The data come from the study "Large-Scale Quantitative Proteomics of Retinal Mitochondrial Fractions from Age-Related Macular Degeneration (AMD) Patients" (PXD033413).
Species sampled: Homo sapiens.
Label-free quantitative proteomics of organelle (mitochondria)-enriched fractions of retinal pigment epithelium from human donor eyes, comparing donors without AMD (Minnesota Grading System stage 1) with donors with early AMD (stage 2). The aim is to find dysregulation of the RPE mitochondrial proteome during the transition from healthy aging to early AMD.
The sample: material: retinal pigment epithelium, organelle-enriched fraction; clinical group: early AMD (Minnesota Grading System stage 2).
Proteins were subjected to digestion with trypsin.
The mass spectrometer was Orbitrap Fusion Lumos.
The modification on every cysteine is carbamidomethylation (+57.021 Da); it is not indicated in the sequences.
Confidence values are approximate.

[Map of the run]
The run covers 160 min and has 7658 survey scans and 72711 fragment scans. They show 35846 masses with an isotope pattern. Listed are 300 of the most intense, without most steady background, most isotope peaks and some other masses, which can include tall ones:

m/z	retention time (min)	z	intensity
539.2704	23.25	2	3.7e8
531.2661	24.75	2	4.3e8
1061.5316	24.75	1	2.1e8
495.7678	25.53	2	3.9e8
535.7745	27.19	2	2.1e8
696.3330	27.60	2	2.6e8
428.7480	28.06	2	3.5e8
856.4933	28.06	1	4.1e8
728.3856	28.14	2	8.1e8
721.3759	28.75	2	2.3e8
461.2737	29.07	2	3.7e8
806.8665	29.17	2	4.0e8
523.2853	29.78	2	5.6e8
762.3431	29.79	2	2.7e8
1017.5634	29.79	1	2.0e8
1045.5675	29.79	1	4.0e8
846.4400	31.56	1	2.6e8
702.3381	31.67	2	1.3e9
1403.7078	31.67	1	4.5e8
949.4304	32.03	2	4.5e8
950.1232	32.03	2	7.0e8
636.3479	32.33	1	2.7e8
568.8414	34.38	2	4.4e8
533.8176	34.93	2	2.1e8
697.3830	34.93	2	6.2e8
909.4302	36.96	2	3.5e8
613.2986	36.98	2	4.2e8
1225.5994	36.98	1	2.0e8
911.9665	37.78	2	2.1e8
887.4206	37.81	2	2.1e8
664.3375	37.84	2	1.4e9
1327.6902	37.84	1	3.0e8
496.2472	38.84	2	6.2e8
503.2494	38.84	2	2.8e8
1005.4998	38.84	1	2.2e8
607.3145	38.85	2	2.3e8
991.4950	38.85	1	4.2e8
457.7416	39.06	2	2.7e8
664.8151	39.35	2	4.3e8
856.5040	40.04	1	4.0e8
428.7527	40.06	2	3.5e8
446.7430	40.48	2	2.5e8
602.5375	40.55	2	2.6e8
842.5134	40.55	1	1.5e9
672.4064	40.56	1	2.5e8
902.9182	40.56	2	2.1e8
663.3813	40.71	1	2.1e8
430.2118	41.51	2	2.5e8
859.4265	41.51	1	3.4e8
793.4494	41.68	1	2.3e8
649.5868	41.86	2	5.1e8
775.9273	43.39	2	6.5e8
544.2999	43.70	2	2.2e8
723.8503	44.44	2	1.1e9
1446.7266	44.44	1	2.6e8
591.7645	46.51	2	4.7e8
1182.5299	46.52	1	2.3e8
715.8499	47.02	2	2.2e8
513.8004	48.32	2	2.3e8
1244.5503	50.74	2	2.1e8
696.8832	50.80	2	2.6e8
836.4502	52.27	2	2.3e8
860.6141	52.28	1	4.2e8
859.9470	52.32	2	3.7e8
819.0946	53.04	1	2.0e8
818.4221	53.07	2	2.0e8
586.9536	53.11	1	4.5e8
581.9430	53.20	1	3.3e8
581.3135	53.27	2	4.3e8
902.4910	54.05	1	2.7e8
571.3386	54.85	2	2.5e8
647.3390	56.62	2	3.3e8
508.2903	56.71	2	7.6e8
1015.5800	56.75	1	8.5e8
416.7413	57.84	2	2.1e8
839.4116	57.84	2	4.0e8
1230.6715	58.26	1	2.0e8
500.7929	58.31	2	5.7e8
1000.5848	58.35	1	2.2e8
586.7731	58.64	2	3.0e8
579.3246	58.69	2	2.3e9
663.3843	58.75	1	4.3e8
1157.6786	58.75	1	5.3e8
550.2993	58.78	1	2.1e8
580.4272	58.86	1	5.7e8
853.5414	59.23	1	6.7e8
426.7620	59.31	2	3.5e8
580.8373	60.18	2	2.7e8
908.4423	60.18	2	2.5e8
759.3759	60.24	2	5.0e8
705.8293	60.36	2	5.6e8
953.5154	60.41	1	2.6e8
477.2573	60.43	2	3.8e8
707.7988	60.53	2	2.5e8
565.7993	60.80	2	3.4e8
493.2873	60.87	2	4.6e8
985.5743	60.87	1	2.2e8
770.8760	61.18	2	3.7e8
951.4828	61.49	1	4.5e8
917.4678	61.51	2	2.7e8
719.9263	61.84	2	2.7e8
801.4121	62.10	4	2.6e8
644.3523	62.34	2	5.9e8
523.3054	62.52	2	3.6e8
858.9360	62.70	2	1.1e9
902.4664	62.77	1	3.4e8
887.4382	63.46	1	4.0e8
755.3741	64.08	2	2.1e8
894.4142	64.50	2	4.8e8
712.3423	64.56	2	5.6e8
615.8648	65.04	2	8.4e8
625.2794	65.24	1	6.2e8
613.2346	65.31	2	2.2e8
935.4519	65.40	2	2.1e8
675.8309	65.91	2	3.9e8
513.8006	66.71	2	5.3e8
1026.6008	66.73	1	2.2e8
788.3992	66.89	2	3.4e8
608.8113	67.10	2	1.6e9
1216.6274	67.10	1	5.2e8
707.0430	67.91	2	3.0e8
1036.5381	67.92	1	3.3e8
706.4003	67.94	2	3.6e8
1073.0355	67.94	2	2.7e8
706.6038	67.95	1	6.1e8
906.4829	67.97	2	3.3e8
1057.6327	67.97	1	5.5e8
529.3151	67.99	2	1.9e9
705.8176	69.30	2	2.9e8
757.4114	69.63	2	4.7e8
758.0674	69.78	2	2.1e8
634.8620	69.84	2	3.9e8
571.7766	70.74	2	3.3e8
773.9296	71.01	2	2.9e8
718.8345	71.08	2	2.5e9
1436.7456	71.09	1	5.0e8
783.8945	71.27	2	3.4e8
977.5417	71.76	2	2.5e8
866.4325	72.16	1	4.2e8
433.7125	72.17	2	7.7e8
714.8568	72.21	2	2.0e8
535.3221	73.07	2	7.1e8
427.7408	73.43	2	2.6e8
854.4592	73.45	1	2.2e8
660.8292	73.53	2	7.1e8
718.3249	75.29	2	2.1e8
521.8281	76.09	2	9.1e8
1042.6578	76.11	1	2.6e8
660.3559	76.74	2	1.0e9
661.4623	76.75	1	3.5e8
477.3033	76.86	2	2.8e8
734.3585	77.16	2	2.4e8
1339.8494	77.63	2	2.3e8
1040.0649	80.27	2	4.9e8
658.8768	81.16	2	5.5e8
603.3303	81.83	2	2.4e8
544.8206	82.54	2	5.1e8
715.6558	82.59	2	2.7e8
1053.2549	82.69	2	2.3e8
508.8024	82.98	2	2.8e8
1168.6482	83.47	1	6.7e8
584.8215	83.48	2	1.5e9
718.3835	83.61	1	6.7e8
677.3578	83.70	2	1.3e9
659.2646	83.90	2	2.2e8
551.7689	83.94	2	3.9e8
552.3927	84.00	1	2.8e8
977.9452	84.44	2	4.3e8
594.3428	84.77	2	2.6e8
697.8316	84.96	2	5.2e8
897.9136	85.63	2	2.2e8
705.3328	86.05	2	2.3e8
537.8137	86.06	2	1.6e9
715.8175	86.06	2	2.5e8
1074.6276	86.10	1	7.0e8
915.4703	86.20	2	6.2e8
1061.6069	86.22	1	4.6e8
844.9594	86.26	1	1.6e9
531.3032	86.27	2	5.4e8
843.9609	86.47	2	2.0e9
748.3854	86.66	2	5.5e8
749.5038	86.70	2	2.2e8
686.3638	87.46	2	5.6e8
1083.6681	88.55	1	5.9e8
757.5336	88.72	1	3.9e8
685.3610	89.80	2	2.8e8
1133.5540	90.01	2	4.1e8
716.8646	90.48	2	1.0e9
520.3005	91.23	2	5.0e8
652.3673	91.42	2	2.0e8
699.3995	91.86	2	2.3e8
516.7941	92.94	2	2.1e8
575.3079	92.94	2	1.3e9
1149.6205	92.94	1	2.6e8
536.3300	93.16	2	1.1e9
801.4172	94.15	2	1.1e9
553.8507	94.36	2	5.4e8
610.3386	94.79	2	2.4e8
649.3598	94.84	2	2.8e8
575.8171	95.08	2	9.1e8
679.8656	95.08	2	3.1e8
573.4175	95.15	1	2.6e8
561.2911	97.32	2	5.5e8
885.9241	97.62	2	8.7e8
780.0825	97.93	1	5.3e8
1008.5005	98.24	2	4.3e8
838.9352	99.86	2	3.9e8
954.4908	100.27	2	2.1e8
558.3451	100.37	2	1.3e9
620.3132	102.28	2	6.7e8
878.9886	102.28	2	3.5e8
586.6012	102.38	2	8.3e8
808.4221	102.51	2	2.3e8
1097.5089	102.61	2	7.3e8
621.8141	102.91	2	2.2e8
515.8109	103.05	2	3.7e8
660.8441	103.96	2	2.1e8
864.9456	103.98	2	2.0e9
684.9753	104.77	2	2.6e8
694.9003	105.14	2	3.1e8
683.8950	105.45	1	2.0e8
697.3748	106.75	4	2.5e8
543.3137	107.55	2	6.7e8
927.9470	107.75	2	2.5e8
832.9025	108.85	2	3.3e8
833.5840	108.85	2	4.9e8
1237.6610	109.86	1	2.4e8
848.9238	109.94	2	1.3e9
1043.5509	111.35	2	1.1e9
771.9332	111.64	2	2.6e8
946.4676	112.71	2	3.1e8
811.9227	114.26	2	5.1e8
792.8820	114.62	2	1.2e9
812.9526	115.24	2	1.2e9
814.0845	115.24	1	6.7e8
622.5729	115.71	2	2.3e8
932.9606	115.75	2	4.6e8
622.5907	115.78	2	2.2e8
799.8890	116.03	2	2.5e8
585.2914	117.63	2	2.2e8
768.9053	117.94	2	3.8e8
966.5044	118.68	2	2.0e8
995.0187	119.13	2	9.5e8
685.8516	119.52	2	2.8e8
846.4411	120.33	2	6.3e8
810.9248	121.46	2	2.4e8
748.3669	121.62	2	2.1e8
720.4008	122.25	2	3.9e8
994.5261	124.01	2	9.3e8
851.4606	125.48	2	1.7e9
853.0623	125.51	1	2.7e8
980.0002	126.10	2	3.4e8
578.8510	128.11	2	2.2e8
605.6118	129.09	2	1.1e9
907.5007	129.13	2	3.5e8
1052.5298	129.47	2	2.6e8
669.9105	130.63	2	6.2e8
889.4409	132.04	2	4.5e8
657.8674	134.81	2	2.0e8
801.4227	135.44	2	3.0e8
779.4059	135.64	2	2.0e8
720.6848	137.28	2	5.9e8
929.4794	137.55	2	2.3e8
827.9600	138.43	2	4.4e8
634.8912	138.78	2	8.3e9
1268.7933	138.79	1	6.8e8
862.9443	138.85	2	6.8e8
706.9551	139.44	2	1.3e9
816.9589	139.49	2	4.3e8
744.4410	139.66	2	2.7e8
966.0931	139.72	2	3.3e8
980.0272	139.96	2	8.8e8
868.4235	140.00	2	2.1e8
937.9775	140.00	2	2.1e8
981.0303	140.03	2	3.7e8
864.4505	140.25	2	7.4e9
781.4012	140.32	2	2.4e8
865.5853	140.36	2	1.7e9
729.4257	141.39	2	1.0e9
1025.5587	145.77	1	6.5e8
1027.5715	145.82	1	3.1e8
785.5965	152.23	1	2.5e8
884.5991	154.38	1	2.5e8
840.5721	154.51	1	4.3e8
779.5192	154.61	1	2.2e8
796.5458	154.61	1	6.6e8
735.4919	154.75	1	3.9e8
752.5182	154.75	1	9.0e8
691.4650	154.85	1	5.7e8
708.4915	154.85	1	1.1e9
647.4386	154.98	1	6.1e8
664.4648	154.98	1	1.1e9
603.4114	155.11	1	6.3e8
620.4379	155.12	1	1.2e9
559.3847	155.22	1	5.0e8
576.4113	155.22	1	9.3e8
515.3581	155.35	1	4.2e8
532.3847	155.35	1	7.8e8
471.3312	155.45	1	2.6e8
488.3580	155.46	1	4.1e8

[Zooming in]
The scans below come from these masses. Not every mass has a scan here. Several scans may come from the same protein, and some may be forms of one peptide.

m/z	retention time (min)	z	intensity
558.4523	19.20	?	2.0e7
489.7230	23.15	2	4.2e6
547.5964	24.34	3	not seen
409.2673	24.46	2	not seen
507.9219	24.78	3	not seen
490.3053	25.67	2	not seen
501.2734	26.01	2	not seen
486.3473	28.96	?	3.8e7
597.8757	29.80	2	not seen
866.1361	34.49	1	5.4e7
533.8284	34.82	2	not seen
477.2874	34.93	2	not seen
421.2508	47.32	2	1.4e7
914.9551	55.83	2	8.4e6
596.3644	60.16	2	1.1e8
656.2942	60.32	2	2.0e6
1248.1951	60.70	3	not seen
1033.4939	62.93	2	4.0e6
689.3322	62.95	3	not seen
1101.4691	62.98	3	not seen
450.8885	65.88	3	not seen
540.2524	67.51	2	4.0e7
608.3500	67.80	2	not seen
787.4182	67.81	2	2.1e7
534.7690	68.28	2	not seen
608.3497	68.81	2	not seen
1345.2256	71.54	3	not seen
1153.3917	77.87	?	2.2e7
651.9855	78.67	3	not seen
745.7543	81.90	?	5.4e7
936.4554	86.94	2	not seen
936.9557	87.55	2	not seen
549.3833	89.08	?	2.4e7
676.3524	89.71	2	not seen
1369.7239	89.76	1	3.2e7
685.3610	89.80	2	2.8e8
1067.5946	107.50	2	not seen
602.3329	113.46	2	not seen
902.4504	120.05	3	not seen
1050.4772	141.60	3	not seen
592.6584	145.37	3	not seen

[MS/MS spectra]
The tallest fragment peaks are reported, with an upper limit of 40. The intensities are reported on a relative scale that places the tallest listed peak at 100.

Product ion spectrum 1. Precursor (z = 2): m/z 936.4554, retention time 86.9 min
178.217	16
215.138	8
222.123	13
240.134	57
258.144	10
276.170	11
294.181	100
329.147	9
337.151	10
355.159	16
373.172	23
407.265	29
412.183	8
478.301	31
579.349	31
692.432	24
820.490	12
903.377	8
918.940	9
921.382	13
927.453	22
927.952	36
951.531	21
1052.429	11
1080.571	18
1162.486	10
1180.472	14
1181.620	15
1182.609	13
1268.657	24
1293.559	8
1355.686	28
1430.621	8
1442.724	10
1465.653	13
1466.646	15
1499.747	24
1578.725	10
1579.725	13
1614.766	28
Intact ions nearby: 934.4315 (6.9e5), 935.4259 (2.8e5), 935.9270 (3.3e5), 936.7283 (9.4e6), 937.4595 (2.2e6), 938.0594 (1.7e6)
Interpretation: EKDGSSSTEMQLTAIFK, probability 0.99
From: Interphotoreceptor matrix proteoglycan 1 (IMPG1, Q17R60)
Matched peaks:
294.181 y2
240.134 b2-18
927.952 precursor-17^2+
579.349 y5
478.301 y4
407.265 y3
1614.766 y15
1355.686 y12
1268.657 y11
1499.747 y14
692.432 y6
373.172 b3
927.453 precursor-18^2+
951.531 y8
1080.571 y9
355.159 b3-18
1181.620 y10
1466.646 b14 isotope
1180.472 b11
1465.653 b14
921.382 b9
1579.725 b15 isotope
820.490 y7
276.170 y2-18
1052.429 b10
258.144 b2
1578.725 b15
1442.724 y13
903.377 b9-18
1293.559 b12
215.138 internal LT
412.183 b4-18

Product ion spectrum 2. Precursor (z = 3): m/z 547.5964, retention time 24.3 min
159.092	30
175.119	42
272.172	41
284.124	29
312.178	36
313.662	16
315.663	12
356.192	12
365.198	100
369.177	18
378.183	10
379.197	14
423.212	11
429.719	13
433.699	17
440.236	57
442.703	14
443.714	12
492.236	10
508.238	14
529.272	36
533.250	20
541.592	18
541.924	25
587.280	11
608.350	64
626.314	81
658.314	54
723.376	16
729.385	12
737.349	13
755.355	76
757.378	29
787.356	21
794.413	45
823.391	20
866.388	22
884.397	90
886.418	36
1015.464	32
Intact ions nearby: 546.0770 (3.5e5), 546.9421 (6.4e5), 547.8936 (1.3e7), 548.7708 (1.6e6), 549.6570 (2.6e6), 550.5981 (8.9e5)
Interpretation: RKEDEVEEWQHR, probability 0.99
From: Ezrin (EZR, P15311)
Matched peaks:
884.397 y6
626.314 y4
755.355 y5
440.236 y3
658.314 b5
175.119 y1
312.178 y2
886.418 b7
529.272 b4
1015.464 b8
159.092 imm(W)
757.378 b6
541.924 precursor-17^3+
866.388 y6-18
541.592 precursor-18^3+
369.177 y5-18^2+
433.699 y6-18^2+
313.662 y4^2+
379.197 b6^2+
442.703 y6^2+
508.238 b8^2+
737.349 y5-18
729.385 a6
443.714 b7^2+
423.212 y3-17
378.183 y5^2+
492.236 y7^2+

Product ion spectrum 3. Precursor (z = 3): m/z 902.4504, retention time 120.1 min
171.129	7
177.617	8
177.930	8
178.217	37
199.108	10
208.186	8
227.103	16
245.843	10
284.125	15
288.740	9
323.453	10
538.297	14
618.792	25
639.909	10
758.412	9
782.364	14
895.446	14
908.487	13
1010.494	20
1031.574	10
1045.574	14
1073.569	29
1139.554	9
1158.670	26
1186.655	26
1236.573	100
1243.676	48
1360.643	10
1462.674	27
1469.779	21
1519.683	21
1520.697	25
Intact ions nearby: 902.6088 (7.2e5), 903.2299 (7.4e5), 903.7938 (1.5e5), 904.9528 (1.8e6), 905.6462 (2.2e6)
Interpretation: VSRPQTGLSFLGPEPEDLEDLYSR, probability 0.90
From: 26S proteasome regulatory subunit 6B (PSMC4, P43686)
Matched peaks:
1236.573 y10
1243.676 b12
1073.569 b10
1462.674 y12
1186.655 b11
618.792 y10^2+
1520.697 y13 isotope
1519.683 y13
1469.779 b14
1010.494 y8
227.103 internal PE
284.125 internal GPE
1045.574 a10
538.297 y4
895.446 y7
782.364 y6
908.487 b9-18
199.108 internal PE-28

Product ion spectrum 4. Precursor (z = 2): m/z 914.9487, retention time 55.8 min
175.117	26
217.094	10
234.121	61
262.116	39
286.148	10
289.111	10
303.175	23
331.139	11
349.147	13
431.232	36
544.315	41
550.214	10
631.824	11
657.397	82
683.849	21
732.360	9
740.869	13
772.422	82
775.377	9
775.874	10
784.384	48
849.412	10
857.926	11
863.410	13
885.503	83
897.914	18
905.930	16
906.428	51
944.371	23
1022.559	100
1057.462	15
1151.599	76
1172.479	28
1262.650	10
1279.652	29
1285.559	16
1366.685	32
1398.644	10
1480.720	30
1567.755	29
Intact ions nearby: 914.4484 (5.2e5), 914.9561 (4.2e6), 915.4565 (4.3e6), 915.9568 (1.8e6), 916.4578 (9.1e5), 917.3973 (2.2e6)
Interpretation: NFSNSQEHLDLLQQR, probability 0.99
From: Interphotoreceptor matrix proteoglycan 1 (IMPG1, Q17R60)
Matched peaks:
1022.559 y8
885.503 y7
772.422 y6
657.397 y5
1151.599 y9
234.121 a2
906.428 precursor-17^2+
784.384 y13^2+
544.315 y4
262.116 b2
431.232 y3
1366.685 y11
1480.720 y12
1279.652 y10
1567.755 y13
1172.479 b10
175.117 y1
303.175 y2
944.371 b8
683.849 y11^2+
1285.559 b11
905.930 precursor-18^2+
1057.462 b9
349.147 b3
740.869 y12^2+
331.139 b3-18
857.926 y14^2+
631.824 y10-17^2+
1398.644 b12
289.111 internal SNS
1262.650 y10-17
849.412 y14-17^2+
775.874 y13-17^2+
286.148 y2-17
550.214 b5
775.377 y13-18^2+
732.360 y12-17^2+

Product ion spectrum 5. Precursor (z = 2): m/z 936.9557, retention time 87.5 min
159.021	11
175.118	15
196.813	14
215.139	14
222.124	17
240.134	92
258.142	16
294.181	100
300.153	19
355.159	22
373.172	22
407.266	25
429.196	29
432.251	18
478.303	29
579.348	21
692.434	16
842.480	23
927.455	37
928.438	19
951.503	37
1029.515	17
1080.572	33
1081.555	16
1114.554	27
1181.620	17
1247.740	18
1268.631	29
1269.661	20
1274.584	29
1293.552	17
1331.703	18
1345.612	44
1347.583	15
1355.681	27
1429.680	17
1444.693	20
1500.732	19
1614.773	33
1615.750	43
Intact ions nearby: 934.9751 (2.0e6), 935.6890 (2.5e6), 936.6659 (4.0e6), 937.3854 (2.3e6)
Interpretation: EKDGSSSTEMQLTAIFK isolated at M+1, probability 0.99
From: Interphotoreceptor matrix proteoglycan 1 (IMPG1, Q17R60)
Matched peaks:
294.181 y2
240.134 b2-18
927.455 precursor-18^2+
1080.572 y9
1614.773 y15
478.303 y4
1268.631 y11
1355.681 y12
407.266 y3
355.159 b3-18
373.172 b3
579.348 y5
1293.552 b12
1181.620 y10
692.434 y6
258.142 b2
215.139 internal LT

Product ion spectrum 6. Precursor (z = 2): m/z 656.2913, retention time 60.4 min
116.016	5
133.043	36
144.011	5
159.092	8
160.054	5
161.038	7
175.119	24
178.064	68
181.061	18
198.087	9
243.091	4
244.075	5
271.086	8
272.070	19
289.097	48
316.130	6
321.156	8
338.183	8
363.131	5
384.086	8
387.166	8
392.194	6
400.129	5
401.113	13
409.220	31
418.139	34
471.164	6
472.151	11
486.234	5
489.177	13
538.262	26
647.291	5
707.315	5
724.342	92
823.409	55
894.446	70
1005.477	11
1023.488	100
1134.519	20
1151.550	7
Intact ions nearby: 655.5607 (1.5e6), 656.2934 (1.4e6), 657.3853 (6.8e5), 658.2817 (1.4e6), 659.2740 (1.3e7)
Interpretation: CQEAVWEAYR, probability 0.99
From: Interphotoreceptor matrix proteoglycan 1 (IMPG1, Q17R60)
Matched peaks:
1023.488 y8
724.342 y5
894.446 y7
823.409 y6
289.097 b2
133.043 a1
418.139 b3
409.220 y3
538.262 y4
175.119 y1
1134.519 y9-17
272.070 b2-17
401.113 b3-17
489.177 b4
472.151 b4-17
1005.477 y8-18
159.092 imm(W)
321.156 y2-17
338.183 y2
271.086 b2-18
387.166 internal WEA
1151.550 y9
316.130 internal WE
392.194 y3-17
471.164 b4-18
400.129 b3-18
707.315 y5-17
647.291 precursor-18^2+
486.234 internal EAVW

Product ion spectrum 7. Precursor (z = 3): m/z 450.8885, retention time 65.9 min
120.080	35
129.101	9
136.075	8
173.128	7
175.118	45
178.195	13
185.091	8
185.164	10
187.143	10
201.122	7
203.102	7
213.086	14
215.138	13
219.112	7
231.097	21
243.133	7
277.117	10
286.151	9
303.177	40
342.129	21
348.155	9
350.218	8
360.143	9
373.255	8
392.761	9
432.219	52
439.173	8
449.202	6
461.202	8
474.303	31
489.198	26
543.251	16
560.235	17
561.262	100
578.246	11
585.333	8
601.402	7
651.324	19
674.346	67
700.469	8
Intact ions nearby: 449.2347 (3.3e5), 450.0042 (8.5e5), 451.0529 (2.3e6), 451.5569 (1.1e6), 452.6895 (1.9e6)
Interpretation: ETEFAVLEEQR, probability 0.99
From: Interphotoreceptor matrix proteoglycan 1 (IMPG1, Q17R60)
Matched peaks:
561.262 y4
674.346 y5
432.219 y3
175.118 y1
303.177 y2
120.080 imm(F)
489.198 b4-18
342.129 b3-18
231.097 b2
560.235 b5-18
543.251 y4-18
213.086 b2-18
215.138 internal LE-28
578.246 b5
277.117 internal EF
286.151 y2-17
348.155 internal EFA
360.143 b3
243.133 internal LE
219.112 internal FA
203.102 a2
449.202 internal TEFA
Likely co-fragmented peptide: VLHWDPETVVR (3+, m/z 450.91): b3 350.218, y3 373.255, y4 474.303, b5 651.324

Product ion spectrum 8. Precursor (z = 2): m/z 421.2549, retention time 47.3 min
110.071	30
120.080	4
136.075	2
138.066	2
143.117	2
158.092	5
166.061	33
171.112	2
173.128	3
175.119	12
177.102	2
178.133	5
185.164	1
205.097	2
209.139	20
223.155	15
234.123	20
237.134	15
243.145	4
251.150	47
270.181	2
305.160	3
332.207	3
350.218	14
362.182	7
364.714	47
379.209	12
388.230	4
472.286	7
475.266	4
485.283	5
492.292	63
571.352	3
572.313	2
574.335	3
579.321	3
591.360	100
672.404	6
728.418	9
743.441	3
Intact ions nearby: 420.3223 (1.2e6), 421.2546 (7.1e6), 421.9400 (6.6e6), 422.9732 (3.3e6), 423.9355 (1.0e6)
Interpretation: IHVLGFR, probability 0.99
From: Interphotoreceptor matrix proteoglycan 1 (IMPG1, Q17R60)
Matched peaks:
591.360 y5
492.292 y4
251.150 b2
364.714 y6^2+
110.071 imm(H)
209.139 internal HV-28
223.155 a2
237.134 internal HV
350.218 b3
379.209 y3
175.119 y1
728.418 y6
362.182 y3-17
158.092 y1-17
475.266 y4-17
120.080 imm(F)
305.160 y2-17
574.335 y5-17
332.207 b3-18
143.117 internal LG-28
177.102 internal GF-28
205.097 internal GF
171.112 internal LG
270.181 internal VLG

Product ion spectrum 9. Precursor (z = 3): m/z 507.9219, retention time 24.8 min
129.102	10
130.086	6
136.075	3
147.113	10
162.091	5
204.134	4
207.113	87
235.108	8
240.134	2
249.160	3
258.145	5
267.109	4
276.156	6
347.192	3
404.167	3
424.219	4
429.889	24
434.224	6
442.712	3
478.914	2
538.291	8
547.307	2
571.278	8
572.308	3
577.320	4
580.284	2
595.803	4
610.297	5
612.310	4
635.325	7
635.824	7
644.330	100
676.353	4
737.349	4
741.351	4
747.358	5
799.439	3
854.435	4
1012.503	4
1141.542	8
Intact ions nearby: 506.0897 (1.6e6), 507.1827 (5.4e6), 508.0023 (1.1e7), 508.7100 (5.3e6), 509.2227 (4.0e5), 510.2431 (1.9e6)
Interpretation: SFPDRKDEISAEK, probability 0.99
From: Interphotoreceptor matrix proteoglycan 1 (IMPG1, Q17R60)
Matched peaks:
644.330 y11^2+
207.113 a2
429.889 y11^3+
147.113 y1
129.102 y1-18
235.108 b2
538.291 y9^2+
635.824 y11-18^2+ isotope
635.325 y11-18^2+
130.086 y1-17
434.224 y4
276.156 y2
258.145 y2-18
612.310 internal PDRKD
676.353 y6
741.351 internal PDRKDE
595.803 y10^2+
347.192 y3
478.914 y12^3+
547.307 y5

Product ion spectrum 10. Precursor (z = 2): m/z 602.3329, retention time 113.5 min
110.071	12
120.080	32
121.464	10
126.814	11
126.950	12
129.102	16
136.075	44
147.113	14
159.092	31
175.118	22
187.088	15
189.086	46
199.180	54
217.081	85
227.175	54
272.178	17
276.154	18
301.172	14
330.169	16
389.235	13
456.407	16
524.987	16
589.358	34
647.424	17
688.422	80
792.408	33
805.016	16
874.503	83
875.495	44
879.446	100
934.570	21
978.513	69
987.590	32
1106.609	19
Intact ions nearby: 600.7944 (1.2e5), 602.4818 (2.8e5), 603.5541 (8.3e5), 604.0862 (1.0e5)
Interpretation: SELWVSLIEK, probability 0.99
From: Calpain-7 (CAPN7, Q9Y6W3)
Matched peaks:
217.081 b2
874.503 y7
688.422 y6
227.175 internal LI
199.180 internal LI-28
189.086 a2
589.358 y5
987.590 y8
159.092 imm(W)
276.154 y2
129.102 y1-18
330.169 b3
147.113 y1
389.235 y3

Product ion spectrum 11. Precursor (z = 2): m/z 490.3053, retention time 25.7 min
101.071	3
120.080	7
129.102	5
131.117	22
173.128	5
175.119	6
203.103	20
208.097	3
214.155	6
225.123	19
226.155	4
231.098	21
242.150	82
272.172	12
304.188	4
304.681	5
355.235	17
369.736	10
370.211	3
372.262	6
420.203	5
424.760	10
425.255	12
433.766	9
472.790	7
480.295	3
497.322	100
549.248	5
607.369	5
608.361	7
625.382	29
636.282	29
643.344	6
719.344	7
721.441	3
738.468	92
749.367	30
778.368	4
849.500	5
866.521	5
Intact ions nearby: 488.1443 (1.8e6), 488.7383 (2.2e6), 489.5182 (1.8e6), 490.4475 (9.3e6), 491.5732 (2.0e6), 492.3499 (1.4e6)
Interpretation: LQLQPKPR, probability 0.99
From: Hydroxysteroid dehydrogenase-like protein 2 (HSDL2, Q6YN16)
Matched peaks:
497.322 y4
738.468 y6
242.150 b2
625.382 y5
225.123 b2-17
355.235 b3
425.255 y7-17^2+
272.172 y2
369.736 y6^2+
433.766 y7^2+
608.361 y5-17
175.119 y1
214.155 a2
866.521 y7
304.681 y5-17^2+
849.500 y7-17
226.155 internal PK
370.211 internal QLQ
721.441 y6-17
101.071 imm(Q)
480.295 y4-17

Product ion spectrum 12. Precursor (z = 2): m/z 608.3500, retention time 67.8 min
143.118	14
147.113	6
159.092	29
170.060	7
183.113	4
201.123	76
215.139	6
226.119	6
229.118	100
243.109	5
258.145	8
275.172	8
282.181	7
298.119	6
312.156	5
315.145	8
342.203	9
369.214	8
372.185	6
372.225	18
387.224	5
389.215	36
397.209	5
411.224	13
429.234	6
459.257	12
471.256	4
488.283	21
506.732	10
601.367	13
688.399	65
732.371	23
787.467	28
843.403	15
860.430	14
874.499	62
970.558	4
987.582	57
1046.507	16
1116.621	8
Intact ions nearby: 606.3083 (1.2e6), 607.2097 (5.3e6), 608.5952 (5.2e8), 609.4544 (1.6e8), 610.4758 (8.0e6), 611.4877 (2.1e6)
Interpretation: VELSVSLVNQK, probability 0.99
From: Interphotoreceptor matrix proteoglycan 1 (IMPG1, Q17R60)
Matched peaks:
229.118 b2
201.123 a2
688.399 y6
874.499 y8
987.582 y9
389.215 y3
787.467 y7
488.283 y4
601.367 y5
411.224 b4-18
342.203 b3
1116.621 y10
275.172 y2
258.145 y2-17
372.185 y3-17
429.234 b4
147.113 y1
387.224 internal LSVS
243.109 internal NQ
970.558 y9-17
471.256 y4-17

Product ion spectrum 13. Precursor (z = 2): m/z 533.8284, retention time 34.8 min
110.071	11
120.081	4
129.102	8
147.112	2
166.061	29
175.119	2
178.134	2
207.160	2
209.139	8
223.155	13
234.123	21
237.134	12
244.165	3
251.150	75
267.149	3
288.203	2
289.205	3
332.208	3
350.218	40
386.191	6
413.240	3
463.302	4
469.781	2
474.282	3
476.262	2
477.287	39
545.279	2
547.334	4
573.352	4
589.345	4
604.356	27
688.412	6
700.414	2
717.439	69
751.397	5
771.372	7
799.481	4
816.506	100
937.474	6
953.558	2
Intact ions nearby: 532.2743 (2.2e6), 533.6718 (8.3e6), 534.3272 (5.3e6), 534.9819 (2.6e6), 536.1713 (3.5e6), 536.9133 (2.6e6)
Relative to scan 8, this peptide measures about 225.15 Da heavier. The peaks in common include that scan's b2 and b3. Moved by the same mass, divided by the ion's charge: that scan's y3 to 604.356 (y5 here), y4 to 717.439 (y6 here), y5 to 816.506 (y7 here), y6 to 953.558 (y8 here), y6^2+ to 477.287 (y8^2+ here).
Interpretation: IHVLGFRPK, probability 0.99
From: Interphotoreceptor matrix proteoglycan 1 (IMPG1, Q17R60)
Matched peaks:
816.506 y7
251.150 b2
717.439 y6
350.218 b3
477.287 y8^2+
604.356 y5
223.155 a2
237.134 internal HV
110.071 imm(H)
209.139 internal HV-28
129.102 y1-18
799.481 y7-17
120.081 imm(F)
463.302 b4
547.334 y4
244.165 y2
474.282 internal LGFR
332.208 b3-18
147.112 y1
953.558 y8
700.414 y6-17

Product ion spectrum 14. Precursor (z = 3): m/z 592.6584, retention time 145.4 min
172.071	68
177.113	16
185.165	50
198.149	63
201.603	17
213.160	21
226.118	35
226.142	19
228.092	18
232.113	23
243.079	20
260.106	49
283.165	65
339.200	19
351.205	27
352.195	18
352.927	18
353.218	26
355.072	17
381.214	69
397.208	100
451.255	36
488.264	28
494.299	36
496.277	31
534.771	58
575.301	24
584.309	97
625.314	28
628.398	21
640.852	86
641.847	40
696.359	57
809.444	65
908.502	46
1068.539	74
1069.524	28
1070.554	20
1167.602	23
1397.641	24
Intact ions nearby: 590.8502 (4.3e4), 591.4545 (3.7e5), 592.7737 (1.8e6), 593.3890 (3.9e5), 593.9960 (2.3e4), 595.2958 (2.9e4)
Interpretation: LVSGNLTDRGGPLGYQK isolated at M+1, probability 0.30
From: ADAMTS-like protein 4 (ADAMTSL4, Q6UY14), if the peptide is right
Matched peaks:
584.309 b12^2+
640.852 b13^2+
185.165 a2
488.264 y9^2+
575.301 b12-18^2+
1167.602 b12
213.160 b2
1070.554 b11
339.200 b4-18

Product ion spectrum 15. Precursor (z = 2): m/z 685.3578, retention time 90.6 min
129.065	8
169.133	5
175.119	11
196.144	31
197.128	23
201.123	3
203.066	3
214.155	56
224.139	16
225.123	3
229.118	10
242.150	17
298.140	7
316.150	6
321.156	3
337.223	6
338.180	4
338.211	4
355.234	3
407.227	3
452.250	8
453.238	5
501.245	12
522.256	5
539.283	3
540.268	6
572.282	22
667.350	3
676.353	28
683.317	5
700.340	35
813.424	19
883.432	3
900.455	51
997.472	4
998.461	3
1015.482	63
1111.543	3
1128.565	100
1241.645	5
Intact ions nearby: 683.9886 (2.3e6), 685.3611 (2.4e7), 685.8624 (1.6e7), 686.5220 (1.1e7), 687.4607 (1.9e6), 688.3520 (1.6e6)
Interpretation: QILDSLQAYYR, probability 0.99
From: Interphotoreceptor matrix proteoglycan 1 (IMPG1, Q17R60)
Matched peaks:
1128.565 y9
1015.482 y8
214.155 a2
900.455 y7
700.340 y5
676.353 precursor-18^2+
572.282 y4
813.424 y6
242.150 b2
224.139 b2-18
501.245 y3
175.119 y1
229.118 internal LD
452.250 b4-18
298.140 internal LDS-18
337.223 b3-18
540.268 b5-17
316.150 internal LDS
683.317 y5-17
1241.645 y10
453.238 b4-17
338.211 b3-17
338.180 y2
997.472 y8-18
539.283 b5-18
998.461 y8-17
355.234 b3
883.432 y7-17
1111.543 y9-17
321.156 y2-17
203.066 internal DS
225.123 b2-17
201.123 internal SL

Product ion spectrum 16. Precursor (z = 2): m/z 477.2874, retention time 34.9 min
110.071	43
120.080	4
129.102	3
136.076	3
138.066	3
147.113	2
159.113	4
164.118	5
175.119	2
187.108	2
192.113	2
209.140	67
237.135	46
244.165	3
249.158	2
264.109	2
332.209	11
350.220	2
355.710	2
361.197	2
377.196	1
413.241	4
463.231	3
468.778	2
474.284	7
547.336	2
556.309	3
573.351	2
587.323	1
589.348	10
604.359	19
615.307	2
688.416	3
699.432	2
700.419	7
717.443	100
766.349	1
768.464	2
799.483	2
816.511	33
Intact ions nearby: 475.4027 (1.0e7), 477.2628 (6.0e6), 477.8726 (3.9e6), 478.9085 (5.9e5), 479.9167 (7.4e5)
Against scan 13, the neutral mass is about 113.08 Da lighter. Recurring here: that scan's y1, y2, y4, y5, y6 and y7. Shifted by that mass: that scan's b3 to 237.135 (b2 here), b4 to 350.220 (b3 here).
Interpretation: HVLGFRPK, probability 0.99
From: Interphotoreceptor matrix proteoglycan 1 (IMPG1, Q17R60)
Matched peaks:
717.443 y6
209.140 a2
237.135 b2
110.071 imm(H)
816.511 y7
604.359 y5
332.209 b3-18
700.419 y6-17
474.284 internal LGFR
120.080 imm(F)
244.165 y2
129.102 y1-18
350.220 b3
147.113 y1
361.197 internal GFR
547.336 y4
355.710 b6^2+
799.483 y7-17
468.778 precursor-17^2+

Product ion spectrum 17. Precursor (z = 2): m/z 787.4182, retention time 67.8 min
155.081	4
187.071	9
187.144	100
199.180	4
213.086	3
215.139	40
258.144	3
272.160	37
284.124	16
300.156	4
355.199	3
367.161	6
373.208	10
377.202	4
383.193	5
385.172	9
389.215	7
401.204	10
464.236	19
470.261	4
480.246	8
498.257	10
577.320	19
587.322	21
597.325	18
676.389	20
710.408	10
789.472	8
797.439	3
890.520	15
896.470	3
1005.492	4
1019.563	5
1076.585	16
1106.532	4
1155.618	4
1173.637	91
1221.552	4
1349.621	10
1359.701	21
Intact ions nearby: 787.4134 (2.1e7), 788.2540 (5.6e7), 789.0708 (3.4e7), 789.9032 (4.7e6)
Interpretation: TLGEPGETIVISTEK, probability 0.99
From: a variant or close relative of Interphotoreceptor matrix proteoglycan 1 (IMPG1, Q17R60)
Matched peaks:
187.144 a2
1173.637 y11
215.139 b2
272.160 b3
587.322 y11^2+
1359.701 y13
676.389 y6
464.236 y4
577.320 y5
597.325 internal PGETIV
284.124 internal GEP
1076.585 y10
890.520 y8
498.257 b5
401.204 b4
373.208 a4
385.172 internal PGET
187.071 internal GE
480.246 b5-18
789.472 y7
1019.563 y9
383.193 b4-18
1155.618 y11-18
155.081 internal PG
377.202 y3
300.156 internal LGE
258.144 y2-18
Likely co-fragmented peptide: ILGADTSVDLEETGR (2+, m/z 788.40): b5 470.261, y9 1005.492, y10 1106.532, y11 1221.552, y13 1349.621

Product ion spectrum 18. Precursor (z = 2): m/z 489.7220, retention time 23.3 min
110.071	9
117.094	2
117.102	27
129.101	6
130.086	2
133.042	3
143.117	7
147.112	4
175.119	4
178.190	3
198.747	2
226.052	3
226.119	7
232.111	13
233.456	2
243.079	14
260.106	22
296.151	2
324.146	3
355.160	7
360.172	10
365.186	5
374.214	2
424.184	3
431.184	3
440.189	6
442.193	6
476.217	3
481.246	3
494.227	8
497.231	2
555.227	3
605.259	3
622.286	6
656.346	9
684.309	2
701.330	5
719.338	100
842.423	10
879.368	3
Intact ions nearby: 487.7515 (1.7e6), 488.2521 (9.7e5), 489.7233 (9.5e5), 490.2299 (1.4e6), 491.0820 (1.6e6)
Interpretation: VCPQESMK, probability 0.99
From: Interphotoreceptor matrix proteoglycan 1 (IMPG1, Q17R60)
Matched peaks:
719.338 y6
260.106 b2
232.111 a2
360.172 y6^2+
494.227 y4
355.160 internal PQE
226.119 internal PQ
622.286 y5
129.101 y1-18
442.193 internal PQES
440.189 y7^2+
365.186 y3
701.330 y6-18
147.112 y1
879.368 y7
431.184 y7-18^2+
133.042 imm(C(cam))
605.259 y5-17
476.217 y4-18
130.086 y1-17

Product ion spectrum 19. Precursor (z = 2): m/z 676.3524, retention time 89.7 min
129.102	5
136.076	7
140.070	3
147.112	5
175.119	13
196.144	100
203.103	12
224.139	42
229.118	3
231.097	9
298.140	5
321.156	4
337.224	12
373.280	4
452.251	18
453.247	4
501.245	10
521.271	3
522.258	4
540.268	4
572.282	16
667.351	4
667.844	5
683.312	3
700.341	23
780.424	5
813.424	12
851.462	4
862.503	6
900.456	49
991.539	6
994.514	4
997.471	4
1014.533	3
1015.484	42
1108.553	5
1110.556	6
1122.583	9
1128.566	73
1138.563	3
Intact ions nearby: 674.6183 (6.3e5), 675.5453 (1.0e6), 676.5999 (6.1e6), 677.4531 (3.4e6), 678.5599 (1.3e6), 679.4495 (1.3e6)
Interpretation: no confident match

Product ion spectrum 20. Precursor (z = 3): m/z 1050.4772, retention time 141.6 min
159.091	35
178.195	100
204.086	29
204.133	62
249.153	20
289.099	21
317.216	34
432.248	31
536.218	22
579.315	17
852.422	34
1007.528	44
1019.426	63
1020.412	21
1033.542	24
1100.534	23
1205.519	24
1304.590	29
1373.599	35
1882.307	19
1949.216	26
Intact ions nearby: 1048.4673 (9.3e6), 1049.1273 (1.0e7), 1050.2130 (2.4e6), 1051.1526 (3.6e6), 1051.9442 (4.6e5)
Interpretation: IPDTGEYQDWVSICQQETFCLFDIGK, probability 0.90
From: Interphotoreceptor matrix proteoglycan 1 (IMPG1, Q17R60)
Matched peaks:
1019.426 b9
204.133 y2
159.091 imm(W)
1373.599 b12-18
317.216 y3
852.422 y7
432.248 y4
1304.590 b11
1205.519 b10
1100.534 y9
536.218 internal CLFD
579.315 y5

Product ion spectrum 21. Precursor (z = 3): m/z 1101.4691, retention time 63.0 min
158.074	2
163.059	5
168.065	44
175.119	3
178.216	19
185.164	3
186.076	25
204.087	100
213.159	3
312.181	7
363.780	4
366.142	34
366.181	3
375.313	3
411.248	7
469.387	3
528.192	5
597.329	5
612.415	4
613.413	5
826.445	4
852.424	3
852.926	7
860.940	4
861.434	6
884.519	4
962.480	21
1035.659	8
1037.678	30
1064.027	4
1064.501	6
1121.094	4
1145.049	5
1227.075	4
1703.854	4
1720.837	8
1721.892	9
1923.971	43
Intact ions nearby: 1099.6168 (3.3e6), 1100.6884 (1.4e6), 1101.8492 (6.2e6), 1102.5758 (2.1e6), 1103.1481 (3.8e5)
Interpretation: VIEEFYN[Glycan:HexNAc3Hex6]QTWVHR, probability 0.90
From: Solute carrier family 2, facilitated glucose transporter member 1 (SLC2A1, P11166)
Matched peaks:
204.087 ox HexNAc
168.065 ox HexNAc-2H2O
366.142 ox HexHexNAc
186.076 ox HexNAc-H2O
962.480 Y1^2+
1720.837 Y0
312.181 y2
411.248 y3
528.192 ox Hex2HexNAc
1145.049 Y3^2+
597.329 y4
860.940 Y0^2+
826.445 y6
175.119 y1
185.164 a2
213.159 b2

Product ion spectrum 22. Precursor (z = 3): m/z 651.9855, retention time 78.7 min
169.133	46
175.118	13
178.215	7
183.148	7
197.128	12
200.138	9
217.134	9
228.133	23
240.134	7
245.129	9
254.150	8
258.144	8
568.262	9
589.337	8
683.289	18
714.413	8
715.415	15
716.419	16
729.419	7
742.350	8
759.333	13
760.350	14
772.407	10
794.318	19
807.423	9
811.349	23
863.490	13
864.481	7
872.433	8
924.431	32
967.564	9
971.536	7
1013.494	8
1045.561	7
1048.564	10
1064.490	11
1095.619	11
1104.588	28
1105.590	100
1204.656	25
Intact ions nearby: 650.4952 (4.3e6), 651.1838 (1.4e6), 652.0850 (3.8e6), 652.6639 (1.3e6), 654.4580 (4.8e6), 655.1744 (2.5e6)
Interpretation: EKEELMLRLQ[Deamidated]DYEEK, probability 0.70 / EKEELMLRLQDYEEK isolated at M+1, probability 0.10
From: Ezrin (EZR, P15311)
Matched peaks, assuming the first:
794.318 y6-18
683.289 y5
760.350 b6
1064.490 y8-17
568.262 y4
258.144 b2
742.350 b6-18
240.134 b2-18

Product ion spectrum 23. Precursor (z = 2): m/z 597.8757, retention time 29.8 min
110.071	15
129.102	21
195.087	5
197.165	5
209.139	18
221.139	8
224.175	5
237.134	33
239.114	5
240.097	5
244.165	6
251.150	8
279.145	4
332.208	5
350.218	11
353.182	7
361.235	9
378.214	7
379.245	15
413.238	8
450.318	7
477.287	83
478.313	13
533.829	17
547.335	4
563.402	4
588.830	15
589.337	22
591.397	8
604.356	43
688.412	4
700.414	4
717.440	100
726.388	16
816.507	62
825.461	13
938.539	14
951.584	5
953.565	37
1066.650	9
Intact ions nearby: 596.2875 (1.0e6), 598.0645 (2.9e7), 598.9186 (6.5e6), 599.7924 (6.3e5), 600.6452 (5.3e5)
Relative to scan 13, this peptide measures about 128.09 Da heavier. The peaks in common include scan 13's y2, y4, y5, y6, y7, y8 and y8^2+. Moved by the same mass: scan 13's b2 to 379.245 (b3 here), b3 to 478.313 (b4 here), b4 to 591.397 (b5 here).
Interpretation: KIHVLGFRPK, probability 0.99
From: Interphotoreceptor matrix proteoglycan 1 (IMPG1, Q17R60)
Matched peaks:
717.440 y6
477.287 y8^2+
816.507 y7
604.356 y5
953.565 y8
237.134 internal HV
129.102 y1-18
209.139 internal HV-28
533.829 y9^2+
110.071 imm(H)
379.245 b3
478.313 b4
350.218 internal IHV
1066.650 y9
361.235 b3-18
251.150 internal IH
591.397 b5
450.318 a4
244.165 y2
224.175 b2-18
951.584 b8
700.414 y6-17
563.402 a5
547.335 y4

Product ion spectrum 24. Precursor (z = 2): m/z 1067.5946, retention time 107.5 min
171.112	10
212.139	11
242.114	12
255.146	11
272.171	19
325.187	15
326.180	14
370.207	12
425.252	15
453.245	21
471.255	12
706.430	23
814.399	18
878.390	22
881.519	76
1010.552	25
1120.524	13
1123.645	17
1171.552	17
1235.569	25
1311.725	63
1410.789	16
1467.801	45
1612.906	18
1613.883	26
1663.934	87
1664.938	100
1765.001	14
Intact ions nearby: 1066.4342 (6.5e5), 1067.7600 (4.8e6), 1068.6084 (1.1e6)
Interpretation: LGAQTPVGVSTLEPGQTLLPR, probability 0.99
From: FERM, ARHGEF and pleckstrin domain-containing protein 2 (FARP2, O94887)
Matched peaks:
1664.938 y16 isotope
1663.934 y16
881.519 y8
1311.725 y12
1467.801 y14
1010.552 y9
453.245 b5-18
272.171 y2
1123.645 y10
1410.789 y13
370.207 b4
471.255 b5
255.146 y2-17
171.112 b2

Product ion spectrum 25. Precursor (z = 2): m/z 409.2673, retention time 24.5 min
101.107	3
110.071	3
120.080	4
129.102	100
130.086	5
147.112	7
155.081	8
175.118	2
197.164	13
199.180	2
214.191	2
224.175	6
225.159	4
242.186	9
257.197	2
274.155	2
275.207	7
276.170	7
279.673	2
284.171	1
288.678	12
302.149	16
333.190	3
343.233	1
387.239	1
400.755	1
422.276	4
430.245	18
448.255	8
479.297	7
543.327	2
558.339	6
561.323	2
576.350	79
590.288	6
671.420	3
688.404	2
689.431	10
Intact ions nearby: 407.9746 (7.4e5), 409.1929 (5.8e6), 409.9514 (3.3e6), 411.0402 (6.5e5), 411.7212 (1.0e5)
Interpretation: KLPGFKK, probability 0.99
From: Interphotoreceptor matrix proteoglycan 1 (IMPG1, Q17R60)
Matched peaks:
129.102 y1-18
576.350 y5
430.245 internal PGFK
302.149 internal PGF
288.678 y5^2+
689.431 y6
242.186 b2
155.081 internal PG
276.170 internal FK
147.112 y1
275.207 y2
479.297 y4
224.175 b2-18
130.086 y1-17
225.159 b2-17
120.080 imm(F)
422.276 y3
333.190 internal GFK
101.107 a1
671.420 b6
543.327 b5
214.191 a2
257.197 y2-18
400.755 precursor-17^2+

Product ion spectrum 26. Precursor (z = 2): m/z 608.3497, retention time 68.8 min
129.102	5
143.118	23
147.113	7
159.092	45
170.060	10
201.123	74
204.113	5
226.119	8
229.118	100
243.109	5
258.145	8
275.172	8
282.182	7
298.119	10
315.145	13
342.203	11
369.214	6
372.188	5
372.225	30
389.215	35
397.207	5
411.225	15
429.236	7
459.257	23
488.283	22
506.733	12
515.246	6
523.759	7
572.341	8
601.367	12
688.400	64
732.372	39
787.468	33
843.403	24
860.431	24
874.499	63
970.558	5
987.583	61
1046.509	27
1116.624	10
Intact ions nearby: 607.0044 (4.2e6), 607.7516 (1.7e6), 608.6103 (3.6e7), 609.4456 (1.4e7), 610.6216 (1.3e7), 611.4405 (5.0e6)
The same precursor as scan 12. The peaks in common include that scan's y3, y4, y5, y6, y7, y8, y9 and y10.
Interpretation: VELSVSLVNQK, probability 0.99
From: Interphotoreceptor matrix proteoglycan 1 (IMPG1, Q17R60)
Matched peaks:
229.118 b2
201.123 a2
688.400 y6
874.499 y8
987.583 y9
389.215 y3
787.468 y7
488.283 y4
411.225 b4-18
601.367 y5
342.203 b3
1116.624 y10
275.172 y2
258.145 y2-17
147.113 y1
429.236 b4
970.558 y9-17
129.102 y1-18
372.188 y3-17
243.109 internal NQ
Likely co-fragmented peptide: GIWQCLSPQK (2+, m/z 608.81): y3 372.225, y4 459.257, y5 572.341, y6 732.372, y7 860.431, y8 1046.509

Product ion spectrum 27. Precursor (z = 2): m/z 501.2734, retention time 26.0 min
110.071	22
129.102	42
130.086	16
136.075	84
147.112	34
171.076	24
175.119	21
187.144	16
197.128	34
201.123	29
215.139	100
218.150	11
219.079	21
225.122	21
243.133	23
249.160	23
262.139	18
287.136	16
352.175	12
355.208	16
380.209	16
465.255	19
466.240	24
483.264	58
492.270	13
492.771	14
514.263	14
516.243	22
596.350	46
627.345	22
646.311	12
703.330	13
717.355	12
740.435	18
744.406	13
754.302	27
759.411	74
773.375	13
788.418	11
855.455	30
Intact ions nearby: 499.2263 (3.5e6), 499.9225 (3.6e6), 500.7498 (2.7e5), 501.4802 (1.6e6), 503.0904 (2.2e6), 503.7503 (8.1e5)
Interpretation: ELYIQHAK, probability 0.99
From: Transcription factor A, mitochondrial (TFAM, Q00059)
Matched peaks:
215.139 a2
136.075 imm(Y)
759.411 y6
483.264 y4
596.350 y5
129.102 y1-18
147.112 y1
201.123 y2-17
466.240 y4-17
243.133 b2
110.071 imm(H)
225.122 b2-18
465.255 y4-18
355.208 y3
130.086 y1-17
380.209 y6^2+
492.771 precursor-18^2+ isotope
492.270 precursor-18^2+
218.150 y2

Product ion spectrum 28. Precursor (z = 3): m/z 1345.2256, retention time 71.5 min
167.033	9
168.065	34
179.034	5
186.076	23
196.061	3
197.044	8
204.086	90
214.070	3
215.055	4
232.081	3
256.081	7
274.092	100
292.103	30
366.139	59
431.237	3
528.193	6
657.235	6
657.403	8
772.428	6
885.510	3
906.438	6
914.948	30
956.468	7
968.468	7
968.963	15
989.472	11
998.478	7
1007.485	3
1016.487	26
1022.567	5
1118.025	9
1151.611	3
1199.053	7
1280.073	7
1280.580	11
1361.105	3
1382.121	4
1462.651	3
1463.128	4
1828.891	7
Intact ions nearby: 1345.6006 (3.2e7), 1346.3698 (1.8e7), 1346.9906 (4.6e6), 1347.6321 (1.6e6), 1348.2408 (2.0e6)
Interpretation: N[Glycan:HexNAc4Hex5NeuAc2]FSNSQEHLDLLQQR, probability 0.90
From: Interphotoreceptor matrix proteoglycan 1 (IMPG1, Q17R60)
Matched peaks:
274.092 ox NeuAc-H2O
204.086 ox HexNAc
366.139 ox HexHexNAc
168.065 ox HexNAc-2H2O
914.948 Y0^2+
292.103 ox NeuAc
1016.487 Y1^2+
186.076 ox HexNAc-H2O
1280.580 Y4^2+ isotope
1118.025 Y2^2+
657.403 y5
1199.053 Y3^2+
1828.891 Y0
1280.073 Y4^2+
528.193 ox Hex2HexNAc
772.428 y6
657.235 ox HexHexNAcNeuAc
1022.567 y8
431.237 y3
885.510 y7
1151.611 y9
1361.105 Y5^2+

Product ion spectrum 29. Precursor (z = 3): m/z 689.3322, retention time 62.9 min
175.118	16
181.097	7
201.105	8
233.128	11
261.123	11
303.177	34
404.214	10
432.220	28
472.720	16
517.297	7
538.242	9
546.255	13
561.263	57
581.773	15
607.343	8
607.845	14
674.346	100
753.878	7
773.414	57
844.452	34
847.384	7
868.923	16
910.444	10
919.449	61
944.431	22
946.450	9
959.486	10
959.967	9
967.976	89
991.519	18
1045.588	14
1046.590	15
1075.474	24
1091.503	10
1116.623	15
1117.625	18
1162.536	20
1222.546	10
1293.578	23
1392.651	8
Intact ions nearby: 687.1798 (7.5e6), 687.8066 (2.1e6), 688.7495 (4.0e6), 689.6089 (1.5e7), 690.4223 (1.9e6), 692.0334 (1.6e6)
Relative to scan 7, this peptide measures about 715.33 Da heavier. Recurring here: that scan's y1, y2, y3, y4 and y5. Shifted by that mass: that scan's b3 to 1075.474 (b9 here), b5 to 1293.578 (b11 here).
Interpretation: MPTTERETEFAVLEEQR, probability 0.99
From: Interphotoreceptor matrix proteoglycan 1 (IMPG1, Q17R60)
Matched peaks:
674.346 y5
967.976 y16^2+
919.449 y15^2+
773.414 y6
561.263 y4
844.452 y7
303.177 y2
432.220 y3
1075.474 b9
1293.578 b11
991.519 y8
868.923 y14^2+
175.118 y1
910.444 y15-18^2+
1222.546 b10
538.242 b9^2+
1392.651 b12
201.105 a2
753.878 y12^2+

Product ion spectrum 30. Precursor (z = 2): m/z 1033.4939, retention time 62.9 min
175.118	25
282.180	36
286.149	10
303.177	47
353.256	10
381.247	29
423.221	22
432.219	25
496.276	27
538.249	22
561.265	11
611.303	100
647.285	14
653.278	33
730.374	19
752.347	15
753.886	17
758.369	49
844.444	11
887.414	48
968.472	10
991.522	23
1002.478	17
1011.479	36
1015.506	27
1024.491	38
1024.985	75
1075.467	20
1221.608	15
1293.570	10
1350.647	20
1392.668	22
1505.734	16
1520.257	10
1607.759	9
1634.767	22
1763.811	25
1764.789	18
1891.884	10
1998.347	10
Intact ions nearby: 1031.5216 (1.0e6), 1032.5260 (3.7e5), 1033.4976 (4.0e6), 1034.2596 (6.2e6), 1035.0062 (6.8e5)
The same neutral mass as scan 29, at another charge and at about the same time. Shared peaks include scan 29's b12, y1, y2, y3, y4, y7, y8 and y12^2+.
Interpretation: MPTTERETEFAVLEEQR, probability 0.99
From: Interphotoreceptor matrix proteoglycan 1 (IMPG1, Q17R60)
Matched peaks:
611.303 y10^2+
1024.985 precursor-17^2+
303.177 y2
1024.491 precursor-18^2+
175.118 y1
1763.811 b15
432.219 y3
991.522 y8
1634.767 b14
1392.668 b12
538.249 b9^2+
1350.647 y11
1075.467 b9
753.886 y12^2+
1505.734 b13
1221.608 y10
647.285 b11^2+
561.265 y4
844.444 y7
1293.570 b11
286.149 y2-17
1891.884 b16

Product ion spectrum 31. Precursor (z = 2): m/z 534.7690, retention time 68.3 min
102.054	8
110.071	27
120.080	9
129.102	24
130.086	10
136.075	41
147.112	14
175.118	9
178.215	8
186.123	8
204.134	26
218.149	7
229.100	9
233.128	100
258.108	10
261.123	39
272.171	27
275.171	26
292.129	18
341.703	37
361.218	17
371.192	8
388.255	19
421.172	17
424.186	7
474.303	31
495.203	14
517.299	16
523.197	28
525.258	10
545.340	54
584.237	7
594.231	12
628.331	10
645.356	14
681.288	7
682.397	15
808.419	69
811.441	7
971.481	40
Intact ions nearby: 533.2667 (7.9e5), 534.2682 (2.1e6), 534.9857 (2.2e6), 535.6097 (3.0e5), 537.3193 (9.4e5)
Interpretation: PYYQELAGK, probability 0.99
From: Interphotoreceptor matrix proteoglycan 1 (IMPG1, Q17R60)
Matched peaks:
233.128 a2
808.419 y7
136.075 imm(Y)
971.481 y8
261.123 b2
275.171 y3
204.134 y2
129.102 y1-18
388.255 y4
292.129 internal YQ
421.172 internal YQE
517.299 y5
645.356 y6
147.112 y1
258.108 internal QE
130.086 y1-17
628.331 y6-17
186.123 y2-18
371.192 internal QEL
102.054 imm(E)
584.237 internal YYQE
681.288 b5
424.186 b3

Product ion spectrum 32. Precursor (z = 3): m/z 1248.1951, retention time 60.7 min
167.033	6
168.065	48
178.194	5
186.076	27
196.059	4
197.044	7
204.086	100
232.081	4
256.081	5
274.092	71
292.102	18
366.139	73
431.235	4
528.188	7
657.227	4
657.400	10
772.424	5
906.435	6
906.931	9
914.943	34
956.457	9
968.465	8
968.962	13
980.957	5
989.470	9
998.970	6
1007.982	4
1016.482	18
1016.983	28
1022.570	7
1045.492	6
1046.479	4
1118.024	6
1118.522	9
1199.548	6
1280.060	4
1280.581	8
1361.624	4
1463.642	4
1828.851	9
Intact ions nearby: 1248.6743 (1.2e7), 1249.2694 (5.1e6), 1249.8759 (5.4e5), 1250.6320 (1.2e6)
Interpretation: N[Glycan:HexNAc4Hex5NeuAc1]FSNSQEHLDLLQQR, probability 0.90
From: Interphotoreceptor matrix proteoglycan 1 (IMPG1, Q17R60)
Matched peaks:
204.086 ox HexNAc
366.139 ox HexHexNAc
274.092 ox NeuAc-H2O
168.065 ox HexNAc-2H2O
914.943 Y0^2+
1016.983 Y1^2+ isotope
186.076 ox HexNAc-H2O
1016.482 Y1^2+
292.102 ox NeuAc
657.400 y5
1118.522 Y2^2+ isotope
1022.570 y8
528.188 ox Hex2HexNAc
1118.024 Y2^2+
772.424 y6
1280.060 Y4^2+
657.227 ox HexHexNAcNeuAc
431.235 y3

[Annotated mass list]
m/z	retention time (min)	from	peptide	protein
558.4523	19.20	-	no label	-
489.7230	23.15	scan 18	VCPQESMK	IMPG1
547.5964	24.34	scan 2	RKEDEVEEWQHR	EZR
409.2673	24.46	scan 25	KLPGFKK	IMPG1
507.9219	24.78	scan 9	SFPDRKDEISAEK	IMPG1
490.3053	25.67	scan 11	LQLQPKPR	HSDL2
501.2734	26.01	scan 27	ELYIQHAK	TFAM
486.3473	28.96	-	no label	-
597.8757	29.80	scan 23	KIHVLGFRPK	IMPG1
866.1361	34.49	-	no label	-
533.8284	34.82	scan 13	IHVLGFRPK	IMPG1
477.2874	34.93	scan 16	HVLGFRPK	IMPG1
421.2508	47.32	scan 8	IHVLGFR	IMPG1
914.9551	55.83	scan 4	NFSNSQEHLDLLQQR	IMPG1
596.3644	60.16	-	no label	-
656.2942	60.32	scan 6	CQEAVWEAYR	IMPG1
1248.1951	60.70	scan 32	N[Glycan:HexNAc4Hex5NeuAc1]FSNSQEHLDLLQQR	IMPG1
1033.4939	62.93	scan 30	MPTTERETEFAVLEEQR	IMPG1
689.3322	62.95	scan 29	MPTTERETEFAVLEEQR	IMPG1
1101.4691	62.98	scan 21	VIEEFYN[Glycan:HexNAc3Hex6]QTWVHR	SLC2A1
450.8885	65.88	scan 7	ETEFAVLEEQR	IMPG1
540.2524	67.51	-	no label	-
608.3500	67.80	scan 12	VELSVSLVNQK	IMPG1
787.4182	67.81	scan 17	TLGEPGETIVISTEK	a variant or close relative of IMPG1
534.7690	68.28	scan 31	PYYQELAGK	IMPG1
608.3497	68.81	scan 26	VELSVSLVNQK	IMPG1
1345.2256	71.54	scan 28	N[Glycan:HexNAc4Hex5NeuAc2]FSNSQEHLDLLQQR	IMPG1
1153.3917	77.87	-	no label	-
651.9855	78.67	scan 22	EKEELMLRLQ[Deamidated]DYEEK (uncertain)	EZR
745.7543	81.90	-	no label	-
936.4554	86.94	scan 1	EKDGSSSTEMQLTAIFK	IMPG1
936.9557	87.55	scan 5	EKDGSSSTEMQLTAIFK isolated at M+1	IMPG1
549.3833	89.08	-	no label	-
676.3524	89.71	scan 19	no label	-
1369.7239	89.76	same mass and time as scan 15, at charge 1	QILDSLQAYYR	IMPG1
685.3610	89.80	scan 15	QILDSLQAYYR	IMPG1
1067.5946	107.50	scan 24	LGAQTPVGVSTLEPGQTLLPR	FARP2
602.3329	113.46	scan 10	SELWVSLIEK	CAPN7
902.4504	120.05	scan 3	VSRPQTGLSFLGPEPEDLEDLYSR	PSMC4
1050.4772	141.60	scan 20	IPDTGEYQDWVSICQQETFCLFDIGK	IMPG1
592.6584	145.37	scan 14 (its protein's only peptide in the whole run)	LVSGNLTDRGGPLGYQK isolated at M+1 (only a guess)	ADAMTSL4, if the peptide is right (rests on one peptide)

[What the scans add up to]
- Scans 1, 4, 5, 6, 7, 8, 9, 12, 13, 15, 16, 17, 18, 20, 23, 25, 26, 28, 29, 30, 31 and 32: 17 peptides of Interphotoreceptor matrix proteoglycan 1 (IMPG1, Q17R60) or of its close relatives.
- Scans 2 and 22: 2 peptides of Ezrin (EZR, P15311). These scans cover residues 343-357 and 437-448 of its 586 residues.